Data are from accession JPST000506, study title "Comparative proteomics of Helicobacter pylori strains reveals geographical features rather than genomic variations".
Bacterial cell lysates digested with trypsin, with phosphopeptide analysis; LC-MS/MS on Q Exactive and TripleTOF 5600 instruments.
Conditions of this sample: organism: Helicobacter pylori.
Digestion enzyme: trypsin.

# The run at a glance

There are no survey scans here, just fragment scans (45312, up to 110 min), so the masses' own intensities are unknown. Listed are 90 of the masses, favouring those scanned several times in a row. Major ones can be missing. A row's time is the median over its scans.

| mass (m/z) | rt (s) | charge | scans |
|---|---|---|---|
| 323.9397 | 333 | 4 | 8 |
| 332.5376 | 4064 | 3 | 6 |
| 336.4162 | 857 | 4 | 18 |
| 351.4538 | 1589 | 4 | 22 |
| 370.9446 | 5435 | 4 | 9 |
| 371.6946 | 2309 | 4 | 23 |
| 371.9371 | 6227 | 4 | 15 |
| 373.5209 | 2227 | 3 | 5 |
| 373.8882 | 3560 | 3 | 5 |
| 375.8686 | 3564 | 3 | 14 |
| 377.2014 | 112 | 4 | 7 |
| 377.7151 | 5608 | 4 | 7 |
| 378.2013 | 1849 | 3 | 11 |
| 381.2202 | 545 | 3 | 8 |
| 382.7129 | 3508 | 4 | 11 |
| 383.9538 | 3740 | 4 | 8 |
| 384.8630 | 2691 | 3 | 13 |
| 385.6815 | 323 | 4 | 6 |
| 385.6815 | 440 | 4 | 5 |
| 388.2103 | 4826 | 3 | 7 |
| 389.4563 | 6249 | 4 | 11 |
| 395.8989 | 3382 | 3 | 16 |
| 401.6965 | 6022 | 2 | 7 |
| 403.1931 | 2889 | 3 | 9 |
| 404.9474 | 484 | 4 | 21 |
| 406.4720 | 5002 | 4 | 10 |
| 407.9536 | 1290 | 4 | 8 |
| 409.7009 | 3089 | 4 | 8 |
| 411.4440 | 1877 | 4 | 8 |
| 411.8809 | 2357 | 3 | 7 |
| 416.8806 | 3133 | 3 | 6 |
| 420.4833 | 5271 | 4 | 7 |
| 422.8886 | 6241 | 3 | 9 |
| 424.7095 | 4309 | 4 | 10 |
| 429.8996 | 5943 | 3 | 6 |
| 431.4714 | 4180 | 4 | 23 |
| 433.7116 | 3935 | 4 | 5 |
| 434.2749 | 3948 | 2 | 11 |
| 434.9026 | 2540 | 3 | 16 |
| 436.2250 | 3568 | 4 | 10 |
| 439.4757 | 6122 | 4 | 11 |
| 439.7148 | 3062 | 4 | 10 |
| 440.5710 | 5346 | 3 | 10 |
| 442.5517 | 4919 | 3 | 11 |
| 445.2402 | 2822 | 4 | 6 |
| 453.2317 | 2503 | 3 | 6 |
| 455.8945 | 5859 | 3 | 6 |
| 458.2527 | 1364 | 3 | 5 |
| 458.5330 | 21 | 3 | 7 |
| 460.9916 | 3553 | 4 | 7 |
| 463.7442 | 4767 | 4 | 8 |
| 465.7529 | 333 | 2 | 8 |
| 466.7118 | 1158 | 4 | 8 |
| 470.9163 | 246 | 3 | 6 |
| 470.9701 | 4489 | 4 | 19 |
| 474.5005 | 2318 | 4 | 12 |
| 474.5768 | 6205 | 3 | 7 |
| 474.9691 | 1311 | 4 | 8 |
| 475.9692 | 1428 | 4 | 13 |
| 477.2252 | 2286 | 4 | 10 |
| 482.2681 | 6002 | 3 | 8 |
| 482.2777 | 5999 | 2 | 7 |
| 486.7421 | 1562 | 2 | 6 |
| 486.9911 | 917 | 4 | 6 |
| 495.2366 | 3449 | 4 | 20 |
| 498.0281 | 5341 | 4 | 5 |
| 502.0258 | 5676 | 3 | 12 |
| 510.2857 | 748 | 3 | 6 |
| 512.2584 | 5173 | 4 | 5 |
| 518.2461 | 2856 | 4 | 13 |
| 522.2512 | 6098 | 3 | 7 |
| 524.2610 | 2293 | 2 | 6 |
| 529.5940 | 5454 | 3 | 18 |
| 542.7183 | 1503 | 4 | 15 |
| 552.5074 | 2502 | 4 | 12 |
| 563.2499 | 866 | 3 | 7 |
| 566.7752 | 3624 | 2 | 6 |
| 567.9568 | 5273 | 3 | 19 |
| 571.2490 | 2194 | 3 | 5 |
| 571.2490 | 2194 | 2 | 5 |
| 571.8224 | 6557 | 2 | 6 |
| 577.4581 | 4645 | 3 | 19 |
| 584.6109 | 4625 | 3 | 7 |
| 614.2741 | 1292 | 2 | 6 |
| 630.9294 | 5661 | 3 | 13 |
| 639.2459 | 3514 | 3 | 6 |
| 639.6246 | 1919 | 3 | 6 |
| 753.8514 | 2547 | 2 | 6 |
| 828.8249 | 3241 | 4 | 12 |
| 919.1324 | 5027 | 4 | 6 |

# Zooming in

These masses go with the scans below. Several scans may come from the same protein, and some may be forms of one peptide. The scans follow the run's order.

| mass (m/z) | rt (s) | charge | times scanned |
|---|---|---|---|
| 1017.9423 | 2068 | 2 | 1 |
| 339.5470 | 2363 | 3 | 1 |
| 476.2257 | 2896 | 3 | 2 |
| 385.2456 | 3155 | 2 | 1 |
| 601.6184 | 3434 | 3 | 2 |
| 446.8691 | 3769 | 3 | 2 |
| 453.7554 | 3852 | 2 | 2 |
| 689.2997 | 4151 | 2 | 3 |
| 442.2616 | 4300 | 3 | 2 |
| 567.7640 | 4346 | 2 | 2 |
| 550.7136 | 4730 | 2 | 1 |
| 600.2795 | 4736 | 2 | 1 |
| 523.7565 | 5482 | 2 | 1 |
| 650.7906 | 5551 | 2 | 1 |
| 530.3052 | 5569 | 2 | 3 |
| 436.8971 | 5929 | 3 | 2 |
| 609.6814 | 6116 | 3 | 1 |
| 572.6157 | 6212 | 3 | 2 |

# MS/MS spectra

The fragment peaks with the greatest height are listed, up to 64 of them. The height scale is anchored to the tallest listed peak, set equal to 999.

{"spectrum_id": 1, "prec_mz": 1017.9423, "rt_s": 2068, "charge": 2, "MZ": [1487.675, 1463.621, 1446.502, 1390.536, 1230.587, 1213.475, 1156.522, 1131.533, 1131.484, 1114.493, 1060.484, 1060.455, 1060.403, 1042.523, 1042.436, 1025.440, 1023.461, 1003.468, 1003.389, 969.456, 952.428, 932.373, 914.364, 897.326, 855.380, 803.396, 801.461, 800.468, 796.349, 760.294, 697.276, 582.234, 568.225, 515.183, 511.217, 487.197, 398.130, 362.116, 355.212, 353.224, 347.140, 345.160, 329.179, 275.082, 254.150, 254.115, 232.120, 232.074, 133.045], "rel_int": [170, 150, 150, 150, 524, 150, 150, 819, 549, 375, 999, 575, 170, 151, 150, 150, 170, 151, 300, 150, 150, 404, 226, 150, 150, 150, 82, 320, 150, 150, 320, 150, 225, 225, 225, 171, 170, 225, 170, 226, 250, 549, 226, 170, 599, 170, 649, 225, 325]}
Assignments: 803.396 -> y(7); 1060.484 -> y(9) +PC[Carbamidomethyl]; 1131.533 -> y(10) +A; 1230.587 -> y(11) +V; 796.349 -> y(14)++ +SNC[Carbamidomethyl]; 345.160 -> b(3) +IAC[Carbamidomethyl]; 329.179 -> y(3)-H2O; 1114.493 -> y(10)-NH3; 952.428 -> y(17)-H2O++; 347.140 -> int. C[Carbamidomethyl]VS; 133.045 -> imm. C(cam)
Hits:
1. IAC[Carbamidomethyl]VSNC[Carbamidomethyl]VAPC[Carbamidomethyl]NRGEEAK (0.90)
From: 2-nitropropane dioxygenase (AA973_02810, A0A1A9HAH7)

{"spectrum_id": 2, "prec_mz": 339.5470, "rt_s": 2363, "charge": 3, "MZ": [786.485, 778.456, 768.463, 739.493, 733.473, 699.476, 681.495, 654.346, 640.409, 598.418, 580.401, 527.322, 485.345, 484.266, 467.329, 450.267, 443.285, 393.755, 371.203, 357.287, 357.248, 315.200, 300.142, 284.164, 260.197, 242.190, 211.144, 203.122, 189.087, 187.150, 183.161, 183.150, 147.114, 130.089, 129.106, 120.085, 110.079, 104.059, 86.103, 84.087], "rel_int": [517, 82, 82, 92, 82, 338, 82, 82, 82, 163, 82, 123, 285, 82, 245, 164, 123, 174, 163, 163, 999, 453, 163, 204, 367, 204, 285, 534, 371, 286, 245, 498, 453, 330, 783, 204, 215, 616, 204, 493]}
Assignments: 147.114 -> y(1) +K; 260.197 -> y(2) +L; 357.248 -> y(3) +P; 485.345 -> y(4) +K; 598.418 -> y(5) +L; 699.476 -> y(6) +T; 393.755 -> y(7)++ +S; 443.285 -> y(8)++ +V; 130.089 -> y(1)-NH3; 300.142 -> b(3)-H2O; 203.122 -> a(2)
Hits:
1. MVSTLKPLK (0.99)
From: 2-nitropropane dioxygenase (AA973_02810, A0A1A9HAH7)

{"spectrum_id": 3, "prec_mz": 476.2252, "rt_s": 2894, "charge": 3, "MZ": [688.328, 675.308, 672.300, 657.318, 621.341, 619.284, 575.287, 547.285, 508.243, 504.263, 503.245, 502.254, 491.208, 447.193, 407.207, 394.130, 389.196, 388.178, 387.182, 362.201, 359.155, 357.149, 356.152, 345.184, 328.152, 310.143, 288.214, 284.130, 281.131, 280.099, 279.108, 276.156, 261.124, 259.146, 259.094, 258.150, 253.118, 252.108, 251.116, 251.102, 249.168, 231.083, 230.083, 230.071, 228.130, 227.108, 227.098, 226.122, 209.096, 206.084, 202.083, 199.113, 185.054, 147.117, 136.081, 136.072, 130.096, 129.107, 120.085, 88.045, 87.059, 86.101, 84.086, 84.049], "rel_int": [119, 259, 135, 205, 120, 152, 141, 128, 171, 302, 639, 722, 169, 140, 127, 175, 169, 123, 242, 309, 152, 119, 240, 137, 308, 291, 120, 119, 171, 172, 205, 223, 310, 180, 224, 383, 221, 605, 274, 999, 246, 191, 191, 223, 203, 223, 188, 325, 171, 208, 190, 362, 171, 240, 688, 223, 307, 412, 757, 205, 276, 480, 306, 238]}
Assignments: 362.201 -> y(3) +TNK; 547.285 -> y(5) +NA; 261.124 -> b(2) +YP; 491.208 -> b(4) +ET; 619.284 -> b(5) +Q
Hits:
1. YPETQFNNATNK (0.90)
From: NADH-quinone oxidoreductase subunit G (F7218_03820, A0A7K1P0K7)

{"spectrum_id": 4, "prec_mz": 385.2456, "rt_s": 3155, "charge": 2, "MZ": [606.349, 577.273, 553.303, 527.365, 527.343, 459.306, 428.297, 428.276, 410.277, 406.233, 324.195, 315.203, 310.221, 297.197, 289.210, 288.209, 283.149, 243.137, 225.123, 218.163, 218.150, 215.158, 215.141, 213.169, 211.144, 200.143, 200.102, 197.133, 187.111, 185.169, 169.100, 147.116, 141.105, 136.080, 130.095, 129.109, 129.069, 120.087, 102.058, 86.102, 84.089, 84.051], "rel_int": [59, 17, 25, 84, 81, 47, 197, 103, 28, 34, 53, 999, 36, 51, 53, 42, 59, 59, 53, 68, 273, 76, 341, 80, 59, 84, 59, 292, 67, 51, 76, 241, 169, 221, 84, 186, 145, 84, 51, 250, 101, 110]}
Assignments: 218.150 -> y(2) +AK; 315.203 -> y(3) +P; 527.365 -> y(5) +VL; 243.137 -> b(2) +EI; 410.277 -> y(4)-H2O; 225.123 -> b(2)-H2O; 324.195 -> b(3)-H2O; 215.141 -> a(2)
Hits:
1. EIVLPAK (0.75)
From: Band 7 domain-containing protein (BIZ48_00650, A0A024C3S1), if the peptide is right

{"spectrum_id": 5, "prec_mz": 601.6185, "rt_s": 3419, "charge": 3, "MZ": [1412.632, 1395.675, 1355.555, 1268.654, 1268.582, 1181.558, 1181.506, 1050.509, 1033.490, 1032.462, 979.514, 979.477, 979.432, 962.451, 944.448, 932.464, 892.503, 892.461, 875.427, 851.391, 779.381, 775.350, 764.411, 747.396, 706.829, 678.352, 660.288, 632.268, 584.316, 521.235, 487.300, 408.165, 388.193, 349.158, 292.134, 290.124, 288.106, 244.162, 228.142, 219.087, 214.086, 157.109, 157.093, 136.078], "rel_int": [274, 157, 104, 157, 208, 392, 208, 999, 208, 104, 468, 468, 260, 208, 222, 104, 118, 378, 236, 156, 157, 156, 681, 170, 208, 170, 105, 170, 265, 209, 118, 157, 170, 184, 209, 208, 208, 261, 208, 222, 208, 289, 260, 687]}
Assignments: 244.162 -> y(2) +PK; 487.300 -> y(4) +SR; 764.411 -> y(6) +YN; 892.461 -> y(7) +Q; 979.514 -> y(8) +S; 1050.509 -> y(9) +A; 1181.558 -> y(10) +M; 1268.582 -> y(11) +S; 1412.632 -> y(13) +GS; 706.829 -> y(13)++; 584.316 -> y(5)-NH3; 875.427 -> y(7)-NH3; 962.451 -> y(8)-NH3; 1033.490 -> y(9)-NH3; 136.078 -> imm. Y
Hits:
1. VGAYGSSMASQYNSRPK (0.99)
From: Diaminopimelate decarboxylase (lysA, A0AAD1DCT8)

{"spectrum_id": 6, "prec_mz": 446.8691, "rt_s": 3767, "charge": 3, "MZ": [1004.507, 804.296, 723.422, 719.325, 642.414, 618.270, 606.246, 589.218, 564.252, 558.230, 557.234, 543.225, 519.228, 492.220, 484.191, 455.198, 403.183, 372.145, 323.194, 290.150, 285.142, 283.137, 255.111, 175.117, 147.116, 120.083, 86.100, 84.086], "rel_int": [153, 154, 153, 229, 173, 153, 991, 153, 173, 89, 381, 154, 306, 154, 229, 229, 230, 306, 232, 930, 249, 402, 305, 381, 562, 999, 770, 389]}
Assignments: 175.117 -> y(1) +R; 290.150 -> y(2) +D; 606.246 -> y(5) +NSD; 719.325 -> y(6) +I; 372.145 -> b(4); 519.228 -> b(5) +F; 589.218 -> y(5)-NH3; 120.083 -> imm. F
Hits:
1. AQGDFTINSDDR (0.99)
From: a variant or close relative of NADH-quinone oxidoreductase subunit G (F7218_03820, A0A7K1P0K7)

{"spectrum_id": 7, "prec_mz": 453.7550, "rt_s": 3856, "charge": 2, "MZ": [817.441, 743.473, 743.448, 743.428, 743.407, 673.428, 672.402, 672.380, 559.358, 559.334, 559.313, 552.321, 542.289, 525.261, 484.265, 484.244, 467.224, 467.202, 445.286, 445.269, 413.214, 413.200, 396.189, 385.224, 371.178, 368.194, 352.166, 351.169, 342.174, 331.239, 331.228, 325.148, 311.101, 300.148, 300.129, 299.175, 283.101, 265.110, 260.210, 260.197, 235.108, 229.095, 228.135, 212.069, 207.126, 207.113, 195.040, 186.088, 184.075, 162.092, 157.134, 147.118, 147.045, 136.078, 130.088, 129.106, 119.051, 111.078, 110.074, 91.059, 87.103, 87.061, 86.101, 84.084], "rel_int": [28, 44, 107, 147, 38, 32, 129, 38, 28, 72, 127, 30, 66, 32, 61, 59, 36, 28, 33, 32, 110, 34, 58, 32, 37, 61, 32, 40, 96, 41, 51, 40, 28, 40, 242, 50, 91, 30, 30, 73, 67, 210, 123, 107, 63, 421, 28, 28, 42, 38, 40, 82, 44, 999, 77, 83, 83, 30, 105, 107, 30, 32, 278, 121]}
Assignments: 260.197 -> y(2) +LK; 331.239 -> y(3) +A; 445.269 -> y(4) +N; 559.313 -> y(5) +N; 672.402 -> y(6) +I; 743.448 -> y(7) +A; 235.108 -> b(2) +YA; 130.088 -> y(1)-NH3; 542.289 -> y(5)-NH3; 207.113 -> a(2); 300.129 -> int. NNA; 413.214 -> int. AINN; 136.078 -> imm. Y
Hits:
1. YAINNALK (0.99)
From: NADH-quinone oxidoreductase subunit G (F7218_03820, A0A7K1P0K7)

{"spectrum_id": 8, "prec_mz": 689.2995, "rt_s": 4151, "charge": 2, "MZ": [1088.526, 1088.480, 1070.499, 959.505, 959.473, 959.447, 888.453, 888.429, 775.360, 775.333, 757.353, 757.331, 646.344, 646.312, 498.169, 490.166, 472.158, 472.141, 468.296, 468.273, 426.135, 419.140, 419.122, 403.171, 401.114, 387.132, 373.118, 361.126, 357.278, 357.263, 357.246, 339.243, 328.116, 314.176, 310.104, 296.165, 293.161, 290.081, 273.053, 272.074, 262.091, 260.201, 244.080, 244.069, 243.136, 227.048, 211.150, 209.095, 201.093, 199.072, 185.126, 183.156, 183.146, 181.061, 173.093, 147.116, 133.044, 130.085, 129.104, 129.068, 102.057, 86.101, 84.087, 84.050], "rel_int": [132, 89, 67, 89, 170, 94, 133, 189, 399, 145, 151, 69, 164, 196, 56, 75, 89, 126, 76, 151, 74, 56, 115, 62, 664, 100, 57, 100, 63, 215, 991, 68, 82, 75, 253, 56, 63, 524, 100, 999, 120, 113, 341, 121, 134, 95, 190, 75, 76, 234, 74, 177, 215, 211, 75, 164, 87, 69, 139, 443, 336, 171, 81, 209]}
Assignments: 260.201 -> y(2) +IK; 357.246 -> y(3) +P; 646.312 -> y(5) +C[Carbamidomethyl]E; 775.360 -> y(6) +E; 888.453 -> y(7) +I; 959.473 -> y(8) +A; 1088.526 -> y(9) +E; 290.081 -> b(2) +EC[Carbamidomethyl]; 419.122 -> b(3) +E; 490.166 -> b(4) +A; 130.085 -> y(1)-NH3; 468.273 -> y(4)-H2O; 757.353 -> y(6)-H2O; 1070.499 -> y(9)-H2O; 272.074 -> b(2)-H2O; 401.114 -> b(3)-H2O; 472.158 -> b(4)-H2O; 262.091 -> a(2); 185.126 -> int. AI; 387.132 -> int. C[Carbamidomethyl]EP; 133.044 -> imm. C(cam)
Hits:
1. EC[Carbamidomethyl]EAIEC[Carbamidomethyl]EPIK (0.99)
From: a variant or close relative of NADH-quinone oxidoreductase subunit G (F7218_03820, A0A7K1P0K7)

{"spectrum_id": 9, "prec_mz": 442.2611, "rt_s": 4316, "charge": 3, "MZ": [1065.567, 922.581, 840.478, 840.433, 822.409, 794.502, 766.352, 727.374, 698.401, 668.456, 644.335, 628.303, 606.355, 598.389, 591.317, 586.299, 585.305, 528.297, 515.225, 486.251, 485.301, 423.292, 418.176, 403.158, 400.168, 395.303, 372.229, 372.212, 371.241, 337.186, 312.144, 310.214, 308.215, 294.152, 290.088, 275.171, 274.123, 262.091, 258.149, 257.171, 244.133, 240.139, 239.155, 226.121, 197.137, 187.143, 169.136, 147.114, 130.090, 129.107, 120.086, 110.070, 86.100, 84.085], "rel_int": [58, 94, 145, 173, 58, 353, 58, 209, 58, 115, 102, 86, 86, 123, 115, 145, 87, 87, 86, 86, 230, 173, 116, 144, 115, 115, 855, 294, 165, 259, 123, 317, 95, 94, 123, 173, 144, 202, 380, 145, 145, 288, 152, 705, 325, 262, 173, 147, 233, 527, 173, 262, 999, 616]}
Assignments: 147.114 -> y(1) +K; 275.171 -> y(2) +Q; 372.229 -> y(3) +P; 485.301 -> y(4) +L; 598.389 -> y(5) +L; 794.502 -> y(7) +PV; 606.355 -> y(10)++ +C[Carbamidomethyl]EK; 274.123 -> b(2) +LC[Carbamidomethyl]; 403.158 -> b(3) +E; 628.303 -> b(5) +KP; 727.374 -> b(6) +V; 840.478 -> b(7) +L; 258.149 -> y(2)-NH3; 310.214 -> int. PVL; 418.176 -> int. C[Carbamidomethyl]EK; 515.225 -> int. C[Carbamidomethyl]EKP
Hits:
1. LC[Carbamidomethyl]EKPVLLPQK (0.99)
From: M48 family peptidase (ECC12_06080, A0A438RYT1)

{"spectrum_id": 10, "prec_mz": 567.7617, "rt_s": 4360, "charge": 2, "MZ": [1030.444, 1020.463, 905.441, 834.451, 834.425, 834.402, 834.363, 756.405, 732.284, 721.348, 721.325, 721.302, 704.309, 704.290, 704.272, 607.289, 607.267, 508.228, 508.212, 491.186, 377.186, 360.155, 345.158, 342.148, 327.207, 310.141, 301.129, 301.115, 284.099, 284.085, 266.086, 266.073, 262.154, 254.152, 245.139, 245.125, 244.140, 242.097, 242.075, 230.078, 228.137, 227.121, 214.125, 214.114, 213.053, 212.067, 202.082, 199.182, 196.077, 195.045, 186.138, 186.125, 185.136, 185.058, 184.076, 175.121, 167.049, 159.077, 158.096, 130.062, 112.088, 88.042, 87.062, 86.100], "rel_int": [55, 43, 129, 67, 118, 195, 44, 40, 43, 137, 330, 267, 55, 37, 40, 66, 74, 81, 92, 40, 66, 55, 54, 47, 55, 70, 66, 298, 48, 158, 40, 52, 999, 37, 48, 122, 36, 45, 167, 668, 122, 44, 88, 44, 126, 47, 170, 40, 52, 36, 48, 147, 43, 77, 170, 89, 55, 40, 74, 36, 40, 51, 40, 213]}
Assignments: 175.121 -> y(1) +R; 262.154 -> y(2) +S; 508.212 -> y(4) +MD; 607.289 -> y(5) +V; 721.325 -> y(6) +N; 834.425 -> y(7) +I; 905.441 -> y(8) +A; 1020.463 -> y(9) +D; 230.078 -> b(2) +ND; 301.115 -> b(3) +A; 244.140 -> y(2)-H2O; 245.125 -> y(2)-NH3; 360.155 -> y(3)-NH3; 491.186 -> y(4)-NH3; 704.309 -> y(6)-NH3; 212.067 -> b(2)-H2O; 213.053 -> b(2)-NH3; 284.085 -> b(3)-NH3; 202.082 -> a(2); 228.137 -> int. IN; 345.158 -> int. NVM; 112.088 -> imm. R-NH3
Hits:
1. NDAINVMDSR (0.99)
From: Band 7 domain-containing protein (BIZ48_00650, A0A024C3S1)

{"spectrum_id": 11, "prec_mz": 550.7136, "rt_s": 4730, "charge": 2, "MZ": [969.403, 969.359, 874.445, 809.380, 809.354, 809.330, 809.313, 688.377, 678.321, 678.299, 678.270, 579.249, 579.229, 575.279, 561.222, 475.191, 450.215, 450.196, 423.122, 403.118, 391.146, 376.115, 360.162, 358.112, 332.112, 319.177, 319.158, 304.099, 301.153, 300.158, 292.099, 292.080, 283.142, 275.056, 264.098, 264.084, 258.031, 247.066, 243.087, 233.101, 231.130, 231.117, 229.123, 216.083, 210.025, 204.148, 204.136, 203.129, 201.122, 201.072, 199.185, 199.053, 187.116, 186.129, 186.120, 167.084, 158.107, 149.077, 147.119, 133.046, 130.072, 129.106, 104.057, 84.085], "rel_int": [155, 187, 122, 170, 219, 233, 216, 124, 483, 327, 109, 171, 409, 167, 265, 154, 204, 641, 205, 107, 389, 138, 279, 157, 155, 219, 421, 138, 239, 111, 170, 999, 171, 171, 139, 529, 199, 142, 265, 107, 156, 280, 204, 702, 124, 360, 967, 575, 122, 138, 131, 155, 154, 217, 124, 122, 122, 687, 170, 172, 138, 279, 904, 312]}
Assignments: 204.136 -> y(2) +GK; 319.158 -> y(3) +D; 450.196 -> y(4) +M; 579.249 -> y(5) +E; 678.321 -> y(6) +V; 809.354 -> y(7) +M; 969.403 -> y(8) +C[Carbamidomethyl]; 292.080 -> b(2) +MC[Carbamidomethyl]; 423.122 -> b(3) +M; 301.153 -> y(3)-H2O; 264.084 -> a(2); 304.099 -> int. MDG; 360.162 -> int. MVE; 391.146 -> int. C[Carbamidomethyl]MV; 475.191 -> int. VEMD
Hits:
1. MC[Carbamidomethyl]MVEMDGK (0.99)
From: NADH-quinone oxidoreductase subunit G (F7218_03820, A0A7K1P0K7)

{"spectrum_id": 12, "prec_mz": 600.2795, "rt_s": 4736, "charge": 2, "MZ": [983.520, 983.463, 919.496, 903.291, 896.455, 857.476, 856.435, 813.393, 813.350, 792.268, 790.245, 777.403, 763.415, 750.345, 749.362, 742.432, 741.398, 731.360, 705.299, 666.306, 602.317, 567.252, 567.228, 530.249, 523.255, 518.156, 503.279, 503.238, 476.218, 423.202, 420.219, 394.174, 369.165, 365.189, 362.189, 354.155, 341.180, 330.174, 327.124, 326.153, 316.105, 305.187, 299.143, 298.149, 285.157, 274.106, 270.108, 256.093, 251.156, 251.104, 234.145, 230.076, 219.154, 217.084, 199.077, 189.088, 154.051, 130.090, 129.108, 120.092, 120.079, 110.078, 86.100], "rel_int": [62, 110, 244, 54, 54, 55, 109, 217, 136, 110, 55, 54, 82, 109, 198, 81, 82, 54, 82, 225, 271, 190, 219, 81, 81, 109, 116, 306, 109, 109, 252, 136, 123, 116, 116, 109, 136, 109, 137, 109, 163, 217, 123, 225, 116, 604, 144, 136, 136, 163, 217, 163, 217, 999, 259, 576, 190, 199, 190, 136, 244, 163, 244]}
Assignments: 234.145 -> y(2) +SK; 305.187 -> y(3) +A; 420.219 -> y(4) +D; 567.252 -> y(5) +M[Oxidation]; 666.306 -> y(6) +V; 813.393 -> y(7) +F; 217.084 -> b(2) +SE; 274.106 -> b(3) +G; 602.317 -> y(6)-CH4SO; 919.496 -> y(9)-CH4SO; 256.093 -> b(3)-H2O; 189.088 -> a(2); 86.100 -> imm. L/I; 120.079 -> imm. F
Hits:
1. SEGIFVM[Oxidation]DASK (0.99)
From: M48 family peptidase (ECC12_06080, A0A438RYT1)

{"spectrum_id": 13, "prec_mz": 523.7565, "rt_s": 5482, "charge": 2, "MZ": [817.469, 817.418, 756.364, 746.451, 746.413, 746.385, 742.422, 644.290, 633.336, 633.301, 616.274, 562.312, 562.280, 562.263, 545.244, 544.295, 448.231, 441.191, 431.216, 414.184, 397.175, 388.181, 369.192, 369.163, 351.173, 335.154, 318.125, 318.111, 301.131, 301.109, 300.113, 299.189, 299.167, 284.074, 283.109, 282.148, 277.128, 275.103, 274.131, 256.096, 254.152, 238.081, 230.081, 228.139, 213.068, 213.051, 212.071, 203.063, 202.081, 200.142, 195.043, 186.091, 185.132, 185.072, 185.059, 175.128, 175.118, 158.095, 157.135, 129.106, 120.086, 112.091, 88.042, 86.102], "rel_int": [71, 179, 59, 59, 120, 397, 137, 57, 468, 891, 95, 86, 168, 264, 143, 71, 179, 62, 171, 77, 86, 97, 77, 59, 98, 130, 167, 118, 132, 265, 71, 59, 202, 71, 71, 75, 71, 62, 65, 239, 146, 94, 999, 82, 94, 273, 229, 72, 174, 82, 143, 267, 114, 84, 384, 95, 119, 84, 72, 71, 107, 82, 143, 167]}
Assignments: 175.118 -> y(1) +R; 335.154 -> y(2) +C[Carbamidomethyl]; 448.231 -> y(3) +L; 562.280 -> y(4) +N; 633.301 -> y(5) +A; 746.385 -> y(6) +L; 817.418 -> y(7) +A; 230.081 -> b(2) +DN; 301.109 -> b(3) +A; 158.095 -> y(1)-NH3; 318.125 -> y(2)-NH3; 545.244 -> y(4)-NH3; 616.274 -> y(5)-NH3; 213.051 -> b(2)-NH3; 283.109 -> b(3)-H2O; 397.175 -> b(4)-NH3; 202.081 -> a(2); 299.167 -> int. NAL
Hits:
1. DNALANLC[Carbamidomethyl]R (0.99)
From: NADH-quinone oxidoreductase subunit G (F7218_03820, A0A7K1P0K7)

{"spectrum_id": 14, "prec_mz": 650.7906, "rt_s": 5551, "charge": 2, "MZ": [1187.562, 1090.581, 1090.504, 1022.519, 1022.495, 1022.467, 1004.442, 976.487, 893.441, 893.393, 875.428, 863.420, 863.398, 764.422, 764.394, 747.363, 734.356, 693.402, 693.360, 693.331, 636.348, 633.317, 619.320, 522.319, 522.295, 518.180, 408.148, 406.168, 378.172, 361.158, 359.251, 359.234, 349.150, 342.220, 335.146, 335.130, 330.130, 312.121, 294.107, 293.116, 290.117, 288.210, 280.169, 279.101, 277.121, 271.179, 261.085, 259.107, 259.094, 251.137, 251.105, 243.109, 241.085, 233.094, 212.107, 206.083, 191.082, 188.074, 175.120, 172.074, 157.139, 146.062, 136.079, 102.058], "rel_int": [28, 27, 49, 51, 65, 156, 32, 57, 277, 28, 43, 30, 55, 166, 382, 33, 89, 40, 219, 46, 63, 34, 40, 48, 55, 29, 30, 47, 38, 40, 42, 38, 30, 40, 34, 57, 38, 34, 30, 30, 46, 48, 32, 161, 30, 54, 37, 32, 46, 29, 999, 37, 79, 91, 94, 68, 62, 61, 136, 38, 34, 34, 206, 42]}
Assignments: 175.120 -> y(1) +R; 359.234 -> y(3) +AI; 522.295 -> y(4) +Y; 636.348 -> y(5) +N; 693.360 -> y(6) +G; 764.394 -> y(7) +A; 893.441 -> y(8) +E; 1022.495 -> y(9) +E; 279.101 -> b(2) +DY; 408.148 -> b(3) +E; 271.179 -> y(2)-NH3; 342.220 -> y(3)-NH3; 619.320 -> y(5)-NH3; 875.428 -> y(8)-H2O; 261.085 -> b(2)-H2O; 251.105 -> a(2); 243.109 -> int. AGN; 259.094 -> int. EE; 312.121 -> int. EEA-H2O; 330.130 -> int. EEA; 349.150 -> int. NYA; 406.168 -> int. AGNY
Hits:
1. DYEEAGNYAIR (0.99)
From: M48 family peptidase (ECC12_06080, A0A438RYT1)

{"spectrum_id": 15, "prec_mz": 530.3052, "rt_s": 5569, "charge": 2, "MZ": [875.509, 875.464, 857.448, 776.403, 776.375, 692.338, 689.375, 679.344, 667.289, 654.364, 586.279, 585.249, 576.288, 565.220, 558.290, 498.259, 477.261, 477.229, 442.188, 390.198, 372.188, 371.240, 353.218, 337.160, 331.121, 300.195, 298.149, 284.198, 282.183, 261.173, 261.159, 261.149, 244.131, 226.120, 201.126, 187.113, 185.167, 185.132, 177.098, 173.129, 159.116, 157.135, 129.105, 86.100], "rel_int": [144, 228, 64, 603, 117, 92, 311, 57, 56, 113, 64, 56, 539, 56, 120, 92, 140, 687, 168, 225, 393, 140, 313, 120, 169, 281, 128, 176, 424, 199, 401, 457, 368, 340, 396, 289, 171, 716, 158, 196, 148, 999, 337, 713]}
Assignments: 261.159 -> y(2) +NK; 390.198 -> y(3) +E; 477.229 -> y(4) +S; 576.288 -> y(5) +V; 689.375 -> y(6) +I; 776.403 -> y(7) +S; 185.132 -> b(2) +AL; 284.198 -> b(3) +V; 244.131 -> y(2)-NH3; 372.188 -> y(3)-H2O; 558.290 -> y(5)-H2O; 353.218 -> b(4)-H2O; 157.135 -> a(2)
Hits:
1. ALVSIVSENK (0.99)
From: M48 family peptidase (ECC12_06080, A0A438RYT1)

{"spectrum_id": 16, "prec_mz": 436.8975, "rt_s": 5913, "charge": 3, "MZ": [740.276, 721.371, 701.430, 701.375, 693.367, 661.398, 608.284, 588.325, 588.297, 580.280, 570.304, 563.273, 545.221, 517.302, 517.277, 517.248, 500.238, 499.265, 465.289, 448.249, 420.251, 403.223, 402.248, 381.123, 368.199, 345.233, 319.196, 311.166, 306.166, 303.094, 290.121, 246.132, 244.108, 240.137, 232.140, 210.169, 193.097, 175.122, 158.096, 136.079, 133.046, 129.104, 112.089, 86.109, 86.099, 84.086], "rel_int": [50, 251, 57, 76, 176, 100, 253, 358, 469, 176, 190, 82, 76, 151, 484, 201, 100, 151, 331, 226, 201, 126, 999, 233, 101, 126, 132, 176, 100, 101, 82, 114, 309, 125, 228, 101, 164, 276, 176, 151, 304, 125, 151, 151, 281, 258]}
Assignments: 175.122 -> y(1) +R; 232.140 -> y(2) +G; 402.248 -> y(4) +GL; 517.277 -> y(5) +D; 448.249 -> b(4); 608.284 -> b(5) +C[Carbamidomethyl]; 721.371 -> b(6) +I; 499.265 -> y(5)-H2O; 500.238 -> y(5)-NH3; 570.304 -> y(6)-H2O; 381.123 -> int. GYC[Carbamidomethyl]; 86.099 -> imm. L/I
Hits:
1. KVGYC[Carbamidomethyl]IADGLGR (0.99)
From: 2-nitropropane dioxygenase (AA973_02810, A0A1A9HAH7)

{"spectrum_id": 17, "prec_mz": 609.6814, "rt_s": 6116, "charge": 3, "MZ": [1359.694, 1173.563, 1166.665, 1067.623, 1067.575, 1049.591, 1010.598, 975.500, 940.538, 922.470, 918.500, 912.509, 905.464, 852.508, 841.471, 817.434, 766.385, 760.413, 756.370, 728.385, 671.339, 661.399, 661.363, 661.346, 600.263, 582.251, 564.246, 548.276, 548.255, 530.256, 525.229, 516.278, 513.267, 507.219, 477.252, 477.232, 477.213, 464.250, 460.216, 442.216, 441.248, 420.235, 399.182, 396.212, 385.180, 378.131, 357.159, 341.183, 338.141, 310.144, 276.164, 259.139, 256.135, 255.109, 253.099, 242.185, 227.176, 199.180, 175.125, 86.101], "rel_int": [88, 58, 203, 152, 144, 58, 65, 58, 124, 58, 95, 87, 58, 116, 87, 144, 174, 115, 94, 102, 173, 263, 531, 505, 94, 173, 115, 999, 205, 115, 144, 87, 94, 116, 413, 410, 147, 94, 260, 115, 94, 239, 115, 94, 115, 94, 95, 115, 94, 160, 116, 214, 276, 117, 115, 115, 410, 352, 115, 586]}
Assignments: 276.164 -> y(2) +TR; 477.232 -> y(5) +GGS; 548.276 -> y(6) +A; 661.363 -> y(7) +I; 918.500 -> y(10) +TGV; 1359.694 -> y(15); 227.176 -> b(2) +IL; 852.508 -> b(8); 1010.598 -> b(10) +GT; 1067.623 -> b(11) +G; 1166.665 -> b(12) +V; 259.139 -> y(2)-NH3; 460.216 -> y(5)-NH3; 1173.563 -> y(13)-H2O; 671.339 -> y(15)-H2O++; 1049.591 -> b(11)-H2O; 199.180 -> a(2)
Hits:
1. ILLKPASEGTGVIAGGSTR (0.99)
From: Small ribosomal subunit protein uS5 (rpsE, P66572)

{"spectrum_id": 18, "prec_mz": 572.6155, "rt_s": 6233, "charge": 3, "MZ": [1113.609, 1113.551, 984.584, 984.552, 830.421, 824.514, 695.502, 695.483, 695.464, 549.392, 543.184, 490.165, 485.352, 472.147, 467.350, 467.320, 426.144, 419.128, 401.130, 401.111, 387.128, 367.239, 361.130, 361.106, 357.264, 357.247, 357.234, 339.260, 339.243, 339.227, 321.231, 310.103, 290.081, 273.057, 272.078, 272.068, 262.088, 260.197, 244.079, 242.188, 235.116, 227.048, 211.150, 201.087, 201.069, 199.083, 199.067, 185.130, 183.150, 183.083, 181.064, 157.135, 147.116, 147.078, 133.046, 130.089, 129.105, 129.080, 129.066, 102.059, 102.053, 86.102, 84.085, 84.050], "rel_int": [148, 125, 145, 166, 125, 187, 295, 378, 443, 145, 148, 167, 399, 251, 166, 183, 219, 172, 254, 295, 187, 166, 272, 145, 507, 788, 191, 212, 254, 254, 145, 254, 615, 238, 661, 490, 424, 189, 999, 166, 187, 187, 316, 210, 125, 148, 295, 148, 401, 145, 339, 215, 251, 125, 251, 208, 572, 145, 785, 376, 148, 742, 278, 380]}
Relative to scan 8, the neutral mass is about 338.24 Da heavier. Shared peaks include scan 8's b(2), b(3), b(4), y(2) and y(3). Moved by the same mass: scan 8's y(5) to 984.552 (y(8) here), y(6) to 1113.609 (y(9) here).
Assignments: 260.197 -> y(2) +LK; 357.247 -> y(3) +P; 485.352 -> y(4) +K; 695.483 -> y(6) +PI; 824.514 -> y(7) +E; 984.552 -> y(8) +C[Carbamidomethyl]; 1113.609 -> y(9) +E; 290.081 -> b(2) +EC[Carbamidomethyl]; 419.128 -> b(3) +E; 490.165 -> b(4) +A; 130.089 -> y(1)-NH3; 242.188 -> y(2)-H2O; 272.068 -> b(2)-H2O; 401.111 -> b(3)-H2O; 472.147 -> b(4)-H2O; 102.053 -> a(1); 262.088 -> a(2)
Hits:
1. EC[Carbamidomethyl]EAIEC[Carbamidomethyl]EPIKPLK (0.99)
From: a variant or close relative of NADH-quinone oxidoreductase subunit G (F7218_03820, A0A7K1P0K7)

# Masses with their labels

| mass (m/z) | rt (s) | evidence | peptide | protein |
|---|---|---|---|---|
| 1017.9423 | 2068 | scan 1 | IAC[Carbamidomethyl]VSNC[Carbamidomethyl]VAPC[Carbamidomethyl]NRGEEAK | 2-nitropropane dioxygenase (A0A1A9HAH7) |
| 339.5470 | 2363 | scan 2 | MVSTLKPLK | 2-nitropropane dioxygenase (A0A1A9HAH7) |
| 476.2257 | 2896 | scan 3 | YPETQFNNATNK | NADH-quinone oxidoreductase subunit G (A0A7K1P0K7) |
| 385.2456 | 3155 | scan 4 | EIVLPAK (uncertain) | Band 7 domain-containing protein (A0A024C3S1), if the peptide is right |
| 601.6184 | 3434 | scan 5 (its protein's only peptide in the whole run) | VGAYGSSMASQYNSRPK | lysA (rests on one peptide) |
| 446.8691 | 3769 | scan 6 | AQGDFTINSDDR | a variant or close relative of NADH-quinone oxidoreductase subunit G (A0A7K1P0K7) |
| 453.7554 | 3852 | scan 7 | YAINNALK | NADH-quinone oxidoreductase subunit G (A0A7K1P0K7) |
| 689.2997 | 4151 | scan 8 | EC[Carbamidomethyl]EAIEC[Carbamidomethyl]EPIK | a variant or close relative of NADH-quinone oxidoreductase subunit G (A0A7K1P0K7) |
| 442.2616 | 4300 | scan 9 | LC[Carbamidomethyl]EKPVLLPQK | M48 family peptidase (A0A438RYT1) |
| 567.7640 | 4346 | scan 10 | NDAINVMDSR | Band 7 domain-containing protein (A0A024C3S1) |
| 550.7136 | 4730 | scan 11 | MC[Carbamidomethyl]MVEMDGK | NADH-quinone oxidoreductase subunit G (A0A7K1P0K7) |
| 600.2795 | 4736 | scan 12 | SEGIFVM[Oxidation]DASK | M48 family peptidase (A0A438RYT1) |
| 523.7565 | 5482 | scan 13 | DNALANLC[Carbamidomethyl]R | NADH-quinone oxidoreductase subunit G (A0A7K1P0K7) |
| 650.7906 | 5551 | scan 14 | DYEEAGNYAIR | M48 family peptidase (A0A438RYT1) |
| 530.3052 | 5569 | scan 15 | ALVSIVSENK | M48 family peptidase (A0A438RYT1) |
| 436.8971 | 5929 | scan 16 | KVGYC[Carbamidomethyl]IADGLGR | 2-nitropropane dioxygenase (A0A1A9HAH7) |
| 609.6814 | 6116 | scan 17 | ILLKPASEGTGVIAGGSTR | rpsE |
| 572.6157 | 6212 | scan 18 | EC[Carbamidomethyl]EAIEC[Carbamidomethyl]EPIKPLK | a variant or close relative of NADH-quinone oxidoreductase subunit G (A0A7K1P0K7) |

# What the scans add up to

- Scans 1, 2 and 16: 3 peptides of 2-nitropropane dioxygenase (AA973_02810, A0A1A9HAH7). These scans cover residues 1-9 and 298-327 of its 363 residues.
- Scans 3, 6, 7, 8, 11, 13 and 18: 7 peptides of NADH-quinone oxidoreductase subunit G (F7218_03820, A0A7K1P0K7) or of its close relatives.
- Scans 9, 12, 14 and 15: 4 peptides of M48 family peptidase (ECC12_06080, A0A438RYT1). These scans cover residues 37-58, 224-234 and 367-376 of its 407 residues.